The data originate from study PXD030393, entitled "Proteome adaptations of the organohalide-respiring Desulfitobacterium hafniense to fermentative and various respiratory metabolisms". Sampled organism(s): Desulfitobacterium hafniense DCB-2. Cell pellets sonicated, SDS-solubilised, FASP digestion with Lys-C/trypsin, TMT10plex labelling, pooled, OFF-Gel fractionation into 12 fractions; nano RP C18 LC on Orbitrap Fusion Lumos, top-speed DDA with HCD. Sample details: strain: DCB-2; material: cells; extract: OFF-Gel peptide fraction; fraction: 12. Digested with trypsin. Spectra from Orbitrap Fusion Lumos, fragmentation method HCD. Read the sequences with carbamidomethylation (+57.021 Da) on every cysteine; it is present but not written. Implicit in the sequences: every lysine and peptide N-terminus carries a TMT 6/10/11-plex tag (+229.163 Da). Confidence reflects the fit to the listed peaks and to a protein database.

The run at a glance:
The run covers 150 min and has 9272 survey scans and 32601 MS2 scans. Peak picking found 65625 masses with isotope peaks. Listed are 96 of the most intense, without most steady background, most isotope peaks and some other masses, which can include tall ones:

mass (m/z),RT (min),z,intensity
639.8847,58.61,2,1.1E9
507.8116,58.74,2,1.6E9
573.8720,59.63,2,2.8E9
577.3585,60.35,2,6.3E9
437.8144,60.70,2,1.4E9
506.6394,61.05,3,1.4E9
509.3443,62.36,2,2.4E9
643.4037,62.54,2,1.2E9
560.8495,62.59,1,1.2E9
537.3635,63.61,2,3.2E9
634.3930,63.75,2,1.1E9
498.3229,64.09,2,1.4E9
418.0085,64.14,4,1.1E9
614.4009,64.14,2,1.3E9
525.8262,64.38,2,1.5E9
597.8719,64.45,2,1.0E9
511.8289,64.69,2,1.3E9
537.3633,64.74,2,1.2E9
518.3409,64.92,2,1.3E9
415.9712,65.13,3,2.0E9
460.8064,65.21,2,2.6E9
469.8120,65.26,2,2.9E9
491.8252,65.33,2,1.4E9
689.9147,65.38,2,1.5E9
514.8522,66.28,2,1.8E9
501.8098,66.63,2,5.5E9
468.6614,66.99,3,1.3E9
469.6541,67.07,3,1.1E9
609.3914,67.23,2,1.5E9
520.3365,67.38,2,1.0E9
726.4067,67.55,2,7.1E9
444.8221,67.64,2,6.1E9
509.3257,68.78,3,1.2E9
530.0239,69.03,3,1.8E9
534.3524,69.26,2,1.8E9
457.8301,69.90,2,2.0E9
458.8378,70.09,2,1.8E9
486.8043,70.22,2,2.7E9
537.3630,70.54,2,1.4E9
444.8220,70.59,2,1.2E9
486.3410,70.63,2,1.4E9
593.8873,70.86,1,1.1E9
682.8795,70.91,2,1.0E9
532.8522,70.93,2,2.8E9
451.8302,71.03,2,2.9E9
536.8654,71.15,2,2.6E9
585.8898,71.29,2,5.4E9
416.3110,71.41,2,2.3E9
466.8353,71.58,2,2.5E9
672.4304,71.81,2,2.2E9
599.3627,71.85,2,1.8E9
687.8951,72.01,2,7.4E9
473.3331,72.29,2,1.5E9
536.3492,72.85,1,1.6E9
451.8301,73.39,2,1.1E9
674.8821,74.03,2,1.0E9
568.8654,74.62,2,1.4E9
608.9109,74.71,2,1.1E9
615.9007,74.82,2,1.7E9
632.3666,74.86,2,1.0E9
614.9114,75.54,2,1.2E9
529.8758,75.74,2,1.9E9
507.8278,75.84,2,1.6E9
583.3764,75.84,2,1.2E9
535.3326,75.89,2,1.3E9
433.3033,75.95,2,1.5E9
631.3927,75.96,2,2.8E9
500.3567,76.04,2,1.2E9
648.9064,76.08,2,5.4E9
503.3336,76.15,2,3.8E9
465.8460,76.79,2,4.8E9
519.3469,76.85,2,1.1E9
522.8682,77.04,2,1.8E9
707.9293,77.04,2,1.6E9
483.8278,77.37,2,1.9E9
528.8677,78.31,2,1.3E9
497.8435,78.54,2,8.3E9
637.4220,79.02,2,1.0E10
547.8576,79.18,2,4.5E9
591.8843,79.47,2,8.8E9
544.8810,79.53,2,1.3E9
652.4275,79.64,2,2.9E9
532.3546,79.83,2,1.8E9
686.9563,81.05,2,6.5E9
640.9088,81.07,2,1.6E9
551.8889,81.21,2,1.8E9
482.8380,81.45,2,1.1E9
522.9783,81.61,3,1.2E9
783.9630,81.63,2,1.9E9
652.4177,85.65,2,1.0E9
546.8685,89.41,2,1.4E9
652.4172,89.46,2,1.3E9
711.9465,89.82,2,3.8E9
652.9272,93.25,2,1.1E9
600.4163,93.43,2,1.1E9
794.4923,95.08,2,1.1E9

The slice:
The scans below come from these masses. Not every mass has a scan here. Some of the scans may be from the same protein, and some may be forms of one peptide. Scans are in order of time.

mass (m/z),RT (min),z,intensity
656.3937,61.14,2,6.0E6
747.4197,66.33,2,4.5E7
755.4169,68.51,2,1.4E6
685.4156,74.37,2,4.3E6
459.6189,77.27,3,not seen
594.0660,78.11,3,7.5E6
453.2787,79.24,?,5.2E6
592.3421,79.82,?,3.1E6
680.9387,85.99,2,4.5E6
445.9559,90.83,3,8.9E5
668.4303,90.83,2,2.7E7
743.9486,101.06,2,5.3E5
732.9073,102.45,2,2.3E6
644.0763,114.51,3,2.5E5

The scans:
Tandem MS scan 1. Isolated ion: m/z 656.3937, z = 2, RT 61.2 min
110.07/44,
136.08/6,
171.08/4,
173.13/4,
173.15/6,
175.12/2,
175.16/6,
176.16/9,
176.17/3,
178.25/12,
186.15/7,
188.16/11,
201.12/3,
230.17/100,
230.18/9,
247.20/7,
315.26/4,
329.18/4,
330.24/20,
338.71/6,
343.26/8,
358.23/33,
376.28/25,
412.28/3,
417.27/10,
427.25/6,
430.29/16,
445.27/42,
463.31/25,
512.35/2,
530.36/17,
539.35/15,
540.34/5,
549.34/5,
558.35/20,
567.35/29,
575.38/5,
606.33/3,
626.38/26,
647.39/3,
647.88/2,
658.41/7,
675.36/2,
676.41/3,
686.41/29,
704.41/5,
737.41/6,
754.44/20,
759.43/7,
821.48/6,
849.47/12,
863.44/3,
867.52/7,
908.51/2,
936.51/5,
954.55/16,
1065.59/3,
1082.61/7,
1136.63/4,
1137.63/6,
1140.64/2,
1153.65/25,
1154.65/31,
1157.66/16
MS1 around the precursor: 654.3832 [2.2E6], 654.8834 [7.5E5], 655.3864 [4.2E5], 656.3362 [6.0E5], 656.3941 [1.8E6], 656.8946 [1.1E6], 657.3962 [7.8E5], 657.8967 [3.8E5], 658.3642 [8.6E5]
Peak assignments: 376.28: y1 +K, 463.31: y2 +S, 626.38: y3 +Y, 754.44: y4 +Q, 867.52: y5 +I, 954.55: y6 +S, 358.23: b1 +Q, 445.27: b2 +S, 558.35: b3 +I, 686.41: b4 +Q, 849.47: b5 +Y, 936.51: b6 +S, 737.41: y4-NH3, 427.25: b2-H2O, 540.34: b3-H2O, 330.24: a1, 417.27: a2, 530.36: a3, 658.41: a4, 821.48: a5, 908.51: a6, 647.39: precursor-H2O++, 647.88: precursor-NH3++, 173.13: int(SI-CO), 201.12: int(SI), 329.18: int(SIQ), 136.08: imm Y, 230.17: intact tag
Possible sequences:
1. QSIQYSK (99%)
Source protein: Major facilitator superfamily MFS_1 (Dhaf_0817, B8FWZ4)

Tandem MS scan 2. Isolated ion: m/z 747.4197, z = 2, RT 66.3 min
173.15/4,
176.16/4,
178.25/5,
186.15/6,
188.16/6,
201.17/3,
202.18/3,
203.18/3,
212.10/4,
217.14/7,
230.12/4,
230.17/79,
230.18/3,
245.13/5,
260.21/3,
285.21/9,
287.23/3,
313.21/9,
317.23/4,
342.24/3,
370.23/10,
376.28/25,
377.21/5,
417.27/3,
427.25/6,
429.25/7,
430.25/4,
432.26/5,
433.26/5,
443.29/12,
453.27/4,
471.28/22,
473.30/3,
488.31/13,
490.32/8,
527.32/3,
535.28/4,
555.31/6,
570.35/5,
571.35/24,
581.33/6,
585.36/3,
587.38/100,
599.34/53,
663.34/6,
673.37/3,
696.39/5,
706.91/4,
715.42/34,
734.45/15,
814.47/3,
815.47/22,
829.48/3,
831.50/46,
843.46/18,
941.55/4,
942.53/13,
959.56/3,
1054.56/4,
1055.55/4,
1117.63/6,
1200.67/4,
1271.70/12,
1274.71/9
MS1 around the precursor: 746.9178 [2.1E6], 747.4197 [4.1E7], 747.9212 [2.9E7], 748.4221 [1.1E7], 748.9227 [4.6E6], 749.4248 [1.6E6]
Peak assignments: 376.28: y1 +K, 490.32: y2 +N, 587.38: y3 +P, 734.45: y4 +F, 831.50: y5 +P, 959.56: y6 +Q, 1117.63: y8 +GT, 377.21: b1 +M[+15.9949], 535.28: b3 +GT, 663.34: b4 +Q, 473.30: y2-NH3, 570.35: y3-NH3, 814.47: y5-NH3, 942.53: y6-NH3, 370.23: b2-CH4SO, 471.28: b3-CH4SO, 599.34: b4-CH4SO, 696.39: b5-CH4SO, 843.46: b6-CH4SO, 1054.56: b8-CH4SO, 715.42: precursor-CH4SO++, 230.17: intact tag
Possible sequences:
1. M[+15.9949]GTQPFPNK (99%)
Source protein: Uroporphyrinogen decarboxylase (URO-D) domain-containing protein (Dhaf_3885, B8FSB3)

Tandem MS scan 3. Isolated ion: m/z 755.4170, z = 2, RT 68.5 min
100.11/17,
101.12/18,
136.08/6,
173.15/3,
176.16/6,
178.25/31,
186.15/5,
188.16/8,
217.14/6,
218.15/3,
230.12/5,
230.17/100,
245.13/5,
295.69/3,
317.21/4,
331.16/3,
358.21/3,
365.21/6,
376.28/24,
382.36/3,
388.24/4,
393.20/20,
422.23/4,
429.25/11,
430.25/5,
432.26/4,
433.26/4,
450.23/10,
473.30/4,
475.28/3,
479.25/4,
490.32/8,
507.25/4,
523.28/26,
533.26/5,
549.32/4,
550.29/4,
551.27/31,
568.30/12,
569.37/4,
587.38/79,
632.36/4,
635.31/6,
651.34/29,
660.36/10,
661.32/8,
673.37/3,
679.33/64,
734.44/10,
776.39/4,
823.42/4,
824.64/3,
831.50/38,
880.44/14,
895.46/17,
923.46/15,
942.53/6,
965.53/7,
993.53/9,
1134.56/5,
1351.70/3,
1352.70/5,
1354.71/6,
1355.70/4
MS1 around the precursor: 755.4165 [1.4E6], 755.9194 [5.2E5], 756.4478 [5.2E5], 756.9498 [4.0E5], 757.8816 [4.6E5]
Compared with scan 2, this peptide measures about 15.99 Da heavier. Shared peaks include scan 2's y1, y2, y3, y4 and y5. Shifted by that mass: scan 2's b1 to 393.20, b3 to 551.27, b4 to 679.33.
Peak assignments: 376.28: y1 +K, 490.32: y2 +N, 587.38: y3 +P, 734.44: y4 +F, 831.50: y5 +P, 393.20: b1 +M[+31.9898], 450.23: b2 +G, 551.27: b3 +T, 679.33: b4 +Q, 776.39: b5 +P, 923.46: b6 +F, 1134.56: b8 +PN, 473.30: y2-NH3, 569.37: y3-H2O, 942.53: y6-NH3, 533.26: b3-H2O, 661.32: b4-H2O, 365.21: a1, 422.23: a2, 523.28: a3, 651.34: a4, 895.46: a6, 217.14: int(PF-CO), 230.12: int(TQ), 245.13: int(PF), 230.17: intact tag
Possible sequences:
1. M[+31.9898]GTQPFPNK (90%)
Source protein: Uroporphyrinogen decarboxylase (URO-D) domain-containing protein (Dhaf_3885, B8FSB3)

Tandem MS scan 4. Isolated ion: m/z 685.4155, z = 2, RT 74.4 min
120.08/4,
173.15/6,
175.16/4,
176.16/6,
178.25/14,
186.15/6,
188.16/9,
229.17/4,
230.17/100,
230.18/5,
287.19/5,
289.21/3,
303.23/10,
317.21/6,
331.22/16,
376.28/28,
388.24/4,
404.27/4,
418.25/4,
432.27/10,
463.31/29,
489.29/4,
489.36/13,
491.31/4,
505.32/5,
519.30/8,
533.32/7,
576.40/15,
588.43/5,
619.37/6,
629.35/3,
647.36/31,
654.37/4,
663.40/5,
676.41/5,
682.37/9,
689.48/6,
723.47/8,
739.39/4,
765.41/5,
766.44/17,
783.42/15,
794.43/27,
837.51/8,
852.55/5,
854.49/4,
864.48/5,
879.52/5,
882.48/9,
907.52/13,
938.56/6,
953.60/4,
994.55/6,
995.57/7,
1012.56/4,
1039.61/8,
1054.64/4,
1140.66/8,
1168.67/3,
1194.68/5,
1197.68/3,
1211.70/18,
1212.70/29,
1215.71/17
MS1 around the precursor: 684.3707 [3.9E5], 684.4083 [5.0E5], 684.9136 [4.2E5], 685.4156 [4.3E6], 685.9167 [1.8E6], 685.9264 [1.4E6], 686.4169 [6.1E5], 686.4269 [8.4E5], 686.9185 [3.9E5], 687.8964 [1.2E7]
Peak assignments: 376.28: y1 +K, 463.31: y2 +S, 576.40: y3 +I, 723.47: y4 +F, 837.51: y5 +N, 938.56: y6 +T, 1039.61: y7 +T, 331.22: b1 +T, 432.27: b2 +T, 533.32: b3 +T, 647.36: b4 +N, 794.43: b5 +F, 907.52: b6 +I, 994.55: b7 +S, 629.35: b4-H2O, 303.23: a1, 404.27: a2, 505.32: a3, 619.37: a4, 766.44: a5, 879.52: a6, 676.41: precursor-H2O++, 120.08: imm F, 230.17: intact tag
Possible sequences:
1. TTTNFISK (99%)
Source protein: YdjG (Dhaf_3076, B8G038)

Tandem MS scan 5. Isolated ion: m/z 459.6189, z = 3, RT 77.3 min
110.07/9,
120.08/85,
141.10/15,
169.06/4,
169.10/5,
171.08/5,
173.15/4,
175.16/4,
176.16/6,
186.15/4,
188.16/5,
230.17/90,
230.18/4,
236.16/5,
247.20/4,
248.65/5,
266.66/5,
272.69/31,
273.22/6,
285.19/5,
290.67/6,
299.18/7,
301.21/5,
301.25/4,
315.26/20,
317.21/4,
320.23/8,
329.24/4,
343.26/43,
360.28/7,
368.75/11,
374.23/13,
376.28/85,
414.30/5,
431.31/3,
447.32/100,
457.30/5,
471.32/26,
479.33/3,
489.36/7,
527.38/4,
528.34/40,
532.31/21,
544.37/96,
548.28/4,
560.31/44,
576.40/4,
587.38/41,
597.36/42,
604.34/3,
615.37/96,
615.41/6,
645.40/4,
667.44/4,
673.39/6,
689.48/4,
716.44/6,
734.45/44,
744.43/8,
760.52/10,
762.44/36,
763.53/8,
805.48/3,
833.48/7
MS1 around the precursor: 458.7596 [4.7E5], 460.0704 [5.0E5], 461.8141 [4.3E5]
Peak assignments: 376.28: y1 +K, 447.32: y2 +A, 544.37: y3 +P, 272.69: y3++, 615.41: y4 +A, 343.26: b1 +L, 471.32: b2 +Q, 528.34: b3 +G, 615.37: b4 +S, 762.44: b5 +F, 833.48: b6 +A, 597.36: b4-H2O, 744.43: b5-H2O, 315.26: a1, 587.38: a4, 734.45: a5, 805.48: a6, 141.10: int(AP-CO), 169.10: int(AP), 120.08: imm F, 230.17: intact tag
Possible sequences:
1. LQGSFAPAK (99%)
Source protein: YdjG (Dhaf_3076, B8G038)

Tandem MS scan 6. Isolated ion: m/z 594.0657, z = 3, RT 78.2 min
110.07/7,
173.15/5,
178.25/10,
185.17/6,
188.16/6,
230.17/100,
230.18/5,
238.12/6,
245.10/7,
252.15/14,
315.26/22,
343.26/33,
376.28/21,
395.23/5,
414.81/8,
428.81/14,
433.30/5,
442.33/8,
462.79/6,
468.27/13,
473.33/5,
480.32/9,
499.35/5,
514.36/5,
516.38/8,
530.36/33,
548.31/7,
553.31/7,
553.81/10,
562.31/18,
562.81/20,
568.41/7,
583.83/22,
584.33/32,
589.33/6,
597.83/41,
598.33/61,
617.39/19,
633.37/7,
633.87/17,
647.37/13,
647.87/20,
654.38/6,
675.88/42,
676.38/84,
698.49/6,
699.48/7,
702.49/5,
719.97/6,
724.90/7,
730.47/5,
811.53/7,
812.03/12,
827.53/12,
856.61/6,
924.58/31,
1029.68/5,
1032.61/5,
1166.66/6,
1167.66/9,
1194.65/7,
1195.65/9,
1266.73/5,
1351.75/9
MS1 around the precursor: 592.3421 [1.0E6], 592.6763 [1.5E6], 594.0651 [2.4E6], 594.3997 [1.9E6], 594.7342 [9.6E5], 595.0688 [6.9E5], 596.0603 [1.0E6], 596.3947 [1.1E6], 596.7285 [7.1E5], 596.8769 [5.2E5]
Peak assignments: 376.28: y1 +K, 433.30: y2 +G, 530.36: y3 +P, 617.39: y4 +S, 730.47: y5 +L, 827.53: y6 +P, 924.58: y7 +P, 462.79: y7++, 343.26: b1 +I, 442.33: b2 +V, 499.35: b3 +G, 856.61: b4 +K, 428.81: b4++, 315.26: a1, 395.23: int(PPLS), 514.36: int(VGK), 230.17: intact tag
Possible sequences:
1. IVGKPPLSPGK (99%)
Source protein: YdjG (Dhaf_3076, B8G038)

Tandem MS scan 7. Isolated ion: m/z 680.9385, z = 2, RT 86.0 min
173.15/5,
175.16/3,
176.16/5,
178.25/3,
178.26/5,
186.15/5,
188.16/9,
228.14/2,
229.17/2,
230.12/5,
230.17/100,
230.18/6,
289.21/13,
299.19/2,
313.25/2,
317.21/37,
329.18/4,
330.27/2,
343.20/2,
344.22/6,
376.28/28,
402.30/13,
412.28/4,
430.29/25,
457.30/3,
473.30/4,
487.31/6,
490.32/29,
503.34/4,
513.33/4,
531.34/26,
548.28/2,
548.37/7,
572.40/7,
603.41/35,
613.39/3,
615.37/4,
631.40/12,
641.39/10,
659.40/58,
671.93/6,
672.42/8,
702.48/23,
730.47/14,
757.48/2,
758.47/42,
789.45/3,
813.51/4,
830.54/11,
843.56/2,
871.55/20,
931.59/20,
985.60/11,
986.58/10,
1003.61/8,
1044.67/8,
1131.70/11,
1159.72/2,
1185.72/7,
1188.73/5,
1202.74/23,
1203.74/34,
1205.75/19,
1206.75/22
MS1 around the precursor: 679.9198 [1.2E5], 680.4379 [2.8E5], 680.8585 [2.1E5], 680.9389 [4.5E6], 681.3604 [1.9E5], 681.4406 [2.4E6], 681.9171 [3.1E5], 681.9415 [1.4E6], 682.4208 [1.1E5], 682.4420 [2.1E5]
Peak assignments: 376.28: y1 +K, 490.32: y2 +N, 603.41: y3 +L, 702.48: y4 +V, 830.54: y5 +Q, 931.59: y6 +T, 1044.67: y7 +L, 317.21: b1 +S, 430.29: b2 +L, 531.34: b3 +T, 659.40: b4 +Q, 758.47: b5 +V, 871.55: b6 +L, 985.60: b7 +N, 473.30: y2-NH3, 813.51: y5-NH3, 412.28: b2-H2O, 513.33: b3-H2O, 641.39: b4-H2O, 289.21: a1, 402.30: a2, 503.34: a3, 631.40: a4, 730.47: a5, 843.56: a6, 671.93: precursor-H2O++, 672.42: precursor-NH3++, 228.14: int(QV), 230.12: int(TQ), 329.18: int(TQV), 343.20: int(LTQ), 230.17: intact tag
Possible sequences:
1. SLTQVLNK (99%)
Source protein: Molybdopterin oxidoreductase (Dhaf_4573, B8FWS6)

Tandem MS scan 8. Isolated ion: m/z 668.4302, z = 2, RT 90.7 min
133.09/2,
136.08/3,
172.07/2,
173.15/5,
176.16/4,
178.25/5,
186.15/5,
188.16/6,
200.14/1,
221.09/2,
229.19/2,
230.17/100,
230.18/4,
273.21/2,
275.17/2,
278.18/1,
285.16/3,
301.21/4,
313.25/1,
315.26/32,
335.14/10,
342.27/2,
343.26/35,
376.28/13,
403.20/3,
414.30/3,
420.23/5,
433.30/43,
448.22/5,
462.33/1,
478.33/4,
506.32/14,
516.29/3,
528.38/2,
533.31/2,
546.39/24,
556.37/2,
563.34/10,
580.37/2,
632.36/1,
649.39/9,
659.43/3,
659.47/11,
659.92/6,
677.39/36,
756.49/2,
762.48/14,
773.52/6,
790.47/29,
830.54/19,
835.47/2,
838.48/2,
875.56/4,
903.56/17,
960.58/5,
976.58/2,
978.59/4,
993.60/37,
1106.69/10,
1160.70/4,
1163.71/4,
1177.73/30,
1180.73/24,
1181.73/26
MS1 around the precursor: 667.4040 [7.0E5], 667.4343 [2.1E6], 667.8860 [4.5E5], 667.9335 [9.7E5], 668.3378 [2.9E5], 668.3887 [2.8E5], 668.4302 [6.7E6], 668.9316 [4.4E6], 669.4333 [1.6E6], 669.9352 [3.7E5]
Peak assignments: 376.28: y1 +K, 433.30: y2 +G, 546.39: y3 +I, 659.47: y4 +L, 773.52: y5 +N, 830.54: y6 +G, 993.60: y7 +Y, 343.26: b1 +I, 506.32: b2 +Y, 563.34: b3 +G, 677.39: b4 +N, 790.47: b5 +L, 903.56: b6 +I, 960.58: b7 +G, 756.49: y5-NH3, 976.58: y7-NH3, 315.26: a1, 478.33: a2, 649.39: a4, 762.48: a5, 875.56: a6, 659.43: precursor-H2O++, 659.92: precursor-NH3++, 172.07: int(GN), 221.09: int(YG), 285.16: int(GNL), 335.14: int(YGN), 448.22: int(YGNL), 136.08: imm Y, 230.17: intact tag
Possible sequences:
1. IYGNLIGK (99%)
Source protein: Uroporphyrinogen decarboxylase (URO-D) domain-containing protein (Dhaf_3885, B8FSB3)

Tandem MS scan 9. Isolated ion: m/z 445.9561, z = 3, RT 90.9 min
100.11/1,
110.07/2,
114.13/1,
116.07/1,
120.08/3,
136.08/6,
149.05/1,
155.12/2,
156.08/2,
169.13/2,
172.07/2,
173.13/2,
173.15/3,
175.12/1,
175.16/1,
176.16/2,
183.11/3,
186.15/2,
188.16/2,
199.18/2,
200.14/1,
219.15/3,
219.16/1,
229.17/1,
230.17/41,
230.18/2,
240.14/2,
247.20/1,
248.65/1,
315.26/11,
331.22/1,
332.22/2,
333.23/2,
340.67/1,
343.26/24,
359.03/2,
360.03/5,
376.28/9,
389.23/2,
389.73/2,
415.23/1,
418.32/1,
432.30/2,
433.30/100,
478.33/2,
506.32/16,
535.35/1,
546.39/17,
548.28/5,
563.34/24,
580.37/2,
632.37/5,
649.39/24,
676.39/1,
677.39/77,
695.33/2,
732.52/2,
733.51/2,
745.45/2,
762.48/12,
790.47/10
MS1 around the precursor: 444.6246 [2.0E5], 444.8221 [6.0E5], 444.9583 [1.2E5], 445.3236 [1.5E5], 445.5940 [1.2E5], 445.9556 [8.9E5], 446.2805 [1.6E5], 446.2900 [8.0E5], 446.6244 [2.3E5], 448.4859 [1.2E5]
The same neutral mass as scan 8, at another charge and at about the same time. The peaks in common include scan 8's b1, b2, b3, b4, b5, y1, y2 and y3.
Peak assignments: 376.28: y1 +K, 433.30: y2 +G, 546.39: y3 +I, 343.26: b1 +I, 506.32: b2 +Y, 563.34: b3 +G, 677.39: b4 +N, 790.47: b5 +L, 315.26: a1, 478.33: a2, 535.35: a3, 649.39: a4, 762.48: a5, 172.07: int(GN), 136.08: imm Y, 230.17: intact tag
Possible sequences:
1. IYGNLIGK (99%)
Source protein: Uroporphyrinogen decarboxylase (URO-D) domain-containing protein (Dhaf_3885, B8FSB3)

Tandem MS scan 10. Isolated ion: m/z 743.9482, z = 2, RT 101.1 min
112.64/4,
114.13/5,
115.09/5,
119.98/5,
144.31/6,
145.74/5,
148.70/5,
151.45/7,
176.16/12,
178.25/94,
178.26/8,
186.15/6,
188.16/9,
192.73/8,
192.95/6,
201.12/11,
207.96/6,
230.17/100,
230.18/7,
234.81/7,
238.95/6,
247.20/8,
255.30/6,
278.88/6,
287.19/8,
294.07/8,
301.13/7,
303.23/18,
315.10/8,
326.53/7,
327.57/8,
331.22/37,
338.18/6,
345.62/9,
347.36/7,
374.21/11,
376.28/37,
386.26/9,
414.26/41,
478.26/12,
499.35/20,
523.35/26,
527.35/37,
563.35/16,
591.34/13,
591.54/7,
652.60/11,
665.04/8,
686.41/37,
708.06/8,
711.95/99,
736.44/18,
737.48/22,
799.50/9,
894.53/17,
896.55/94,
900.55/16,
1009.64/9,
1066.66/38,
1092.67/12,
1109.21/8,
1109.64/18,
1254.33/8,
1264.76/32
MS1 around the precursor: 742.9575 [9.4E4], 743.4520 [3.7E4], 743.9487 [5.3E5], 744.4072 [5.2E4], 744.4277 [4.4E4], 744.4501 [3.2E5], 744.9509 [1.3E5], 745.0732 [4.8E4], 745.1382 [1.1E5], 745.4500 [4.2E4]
Peak assignments: 376.28: y1 +K, 523.35: y2 +F, 686.41: y3 +Y, 799.50: y4 +L, 896.55: y5 +P, 1009.64: y6 +L, 331.22: b1 +T, 478.26: b2 +M[+15.9949], 591.34: b3 +L, 1092.67: y7-CH4SO, 414.26: b2-CH4SO, 527.35: b3-CH4SO, 737.48: b5-CH4SO, 900.55: b6-CH4SO, 303.23: a1, 563.35: a3, 711.95: precursor-CH4SO++, 374.21: int(PLY), 230.17: intact tag
Possible sequences:
1. TM[+15.9949]LPLYFK (99%)
Source protein: Major facilitator superfamily MFS_1 (Dhaf_0817, B8FWZ4)

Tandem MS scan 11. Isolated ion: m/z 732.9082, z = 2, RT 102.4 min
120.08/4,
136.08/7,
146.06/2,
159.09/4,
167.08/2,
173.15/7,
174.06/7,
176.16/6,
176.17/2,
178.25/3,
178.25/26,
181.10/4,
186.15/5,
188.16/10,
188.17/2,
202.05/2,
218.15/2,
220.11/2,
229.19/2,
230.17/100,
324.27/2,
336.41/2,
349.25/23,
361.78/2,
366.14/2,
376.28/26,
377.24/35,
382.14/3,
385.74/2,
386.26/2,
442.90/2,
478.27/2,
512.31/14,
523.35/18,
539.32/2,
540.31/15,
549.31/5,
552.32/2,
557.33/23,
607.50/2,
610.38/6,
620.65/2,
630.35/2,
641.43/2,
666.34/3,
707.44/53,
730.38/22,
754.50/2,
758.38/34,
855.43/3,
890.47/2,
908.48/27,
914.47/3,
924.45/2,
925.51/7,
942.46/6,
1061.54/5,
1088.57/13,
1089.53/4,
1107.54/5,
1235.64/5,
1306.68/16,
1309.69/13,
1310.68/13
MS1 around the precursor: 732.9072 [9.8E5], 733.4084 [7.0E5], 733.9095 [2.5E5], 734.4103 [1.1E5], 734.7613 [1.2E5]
Peak assignments: 376.28: y1 +K, 523.35: y2 +F, 610.38: y3 +S, 707.44: y4 +P, 925.51: y5 +W[+31.9898], 1088.57: y6 +Y, 377.24: b1 +F, 540.31: b2 +Y, 758.38: b3 +W[+31.9898], 855.43: b4 +P, 942.46: b5 +S, 1089.53: b6 +F, 908.48: y5-NH3, 924.45: b5-H2O, 349.25: a1, 512.31: a2, 730.38: a3, 914.47: a5, 1061.54: a6, 382.14: int(YW[+31.9898]), 120.08: imm F, 136.08: imm Y, 159.09: imm W, 230.17: intact tag
Possible sequences:
1. FYW[+31.9898]PSFK (90%)
Source protein: Uroporphyrinogen decarboxylase (URO-D) domain-containing protein (Dhaf_3885, B8FSB3)

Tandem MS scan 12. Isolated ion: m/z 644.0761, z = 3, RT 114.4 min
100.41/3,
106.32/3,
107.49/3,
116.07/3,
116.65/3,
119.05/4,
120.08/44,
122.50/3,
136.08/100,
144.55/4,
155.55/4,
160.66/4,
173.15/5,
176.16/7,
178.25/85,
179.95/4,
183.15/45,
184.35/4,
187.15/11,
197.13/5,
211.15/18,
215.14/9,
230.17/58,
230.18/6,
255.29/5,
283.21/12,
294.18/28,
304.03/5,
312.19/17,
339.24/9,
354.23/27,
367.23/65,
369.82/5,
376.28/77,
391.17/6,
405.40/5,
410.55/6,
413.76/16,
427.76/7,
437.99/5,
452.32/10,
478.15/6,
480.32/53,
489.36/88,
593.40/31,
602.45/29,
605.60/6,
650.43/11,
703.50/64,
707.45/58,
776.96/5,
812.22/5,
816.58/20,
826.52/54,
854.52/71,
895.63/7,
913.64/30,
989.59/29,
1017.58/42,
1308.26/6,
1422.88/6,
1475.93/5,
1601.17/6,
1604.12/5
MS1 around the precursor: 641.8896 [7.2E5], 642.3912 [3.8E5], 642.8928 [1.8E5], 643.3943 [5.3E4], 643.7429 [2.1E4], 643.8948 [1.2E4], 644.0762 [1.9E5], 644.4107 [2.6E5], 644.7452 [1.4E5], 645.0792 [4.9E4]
Peak assignments: 376.28: y1 +K, 489.36: y2 +L, 602.45: y3 +L, 703.50: y4 +T, 816.58: y5 +L, 913.64: y6 +P, 367.23: b1 +H, 480.32: b2 +I, 593.40: b3 +I, 650.43: b4 +G, 707.45: b5 +G, 354.23: b5++, 854.52: b6 +F, 427.76: b6++, 1017.58: b7 +Y, 895.63: y6-H2O, 339.24: a1, 452.32: a2, 826.52: a6, 989.59: a7, 183.15: int(PL-CO), 187.15: int(LT-CO), 197.13: int(LT-H2O), 211.15: int(PL), 215.14: int(LT), 294.18: int(PLT-H2O), 312.19: int(PLT), 120.08: imm F, 136.08: imm Y, 230.17: intact tag
Possible sequences:
1. HIIGGFYPLTLLK (99%)
Source protein: Uroporphyrinogen decarboxylase (URO-D) domain-containing protein (Dhaf_3885, B8FSB3)

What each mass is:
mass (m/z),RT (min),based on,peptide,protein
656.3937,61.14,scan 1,QSIQYSK,Major facilitator superfamily MFS_1 (B8FWZ4)
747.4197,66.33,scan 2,M[+15.9949]GTQPFPNK,Uroporphyrinogen decarboxylase (URO-D) domain-containing protein (B8FSB3)
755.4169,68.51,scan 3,M[+31.9898]GTQPFPNK,Uroporphyrinogen decarboxylase (URO-D) domain-containing protein (B8FSB3)
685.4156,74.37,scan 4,TTTNFISK,YdjG (B8G038)
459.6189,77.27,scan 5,LQGSFAPAK,YdjG (B8G038)
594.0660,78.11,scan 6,IVGKPPLSPGK,YdjG (B8G038)
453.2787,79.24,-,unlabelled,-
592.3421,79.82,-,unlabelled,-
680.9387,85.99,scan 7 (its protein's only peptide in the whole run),SLTQVLNK,Molybdopterin oxidoreductase (B8FWS6) (rests on one peptide)
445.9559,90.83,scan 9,IYGNLIGK,Uroporphyrinogen decarboxylase (URO-D) domain-containing protein (B8FSB3)
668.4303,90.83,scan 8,IYGNLIGK,Uroporphyrinogen decarboxylase (URO-D) domain-containing protein (B8FSB3)
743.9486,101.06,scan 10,TM[+15.9949]LPLYFK,Major facilitator superfamily MFS_1 (B8FWZ4)
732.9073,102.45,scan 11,FYW[+31.9898]PSFK,Uroporphyrinogen decarboxylase (URO-D) domain-containing protein (B8FSB3)
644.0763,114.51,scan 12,HIIGGFYPLTLLK,Uroporphyrinogen decarboxylase (URO-D) domain-containing protein (B8FSB3)

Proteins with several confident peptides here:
- Scans 1 and 10: 2 peptides of Major facilitator superfamily MFS_1 (Dhaf_0817, B8FWZ4). These scans cover residues 12-18 and 238-245 of its 401 residues.
- Scans 2, 3, 8, 9, 11 and 12: 4 peptides of Uroporphyrinogen decarboxylase (URO-D) domain-containing protein (Dhaf_3885, B8FSB3). These scans cover residues 160-167, 222-230, 252-258 and 313-325 of its 381 residues.
- Scans 4, 5 and 6: 3 peptides of YdjG (Dhaf_3076, B8G038). These scans cover residues 98-106, 269-276 and 315-325 of its 353 residues.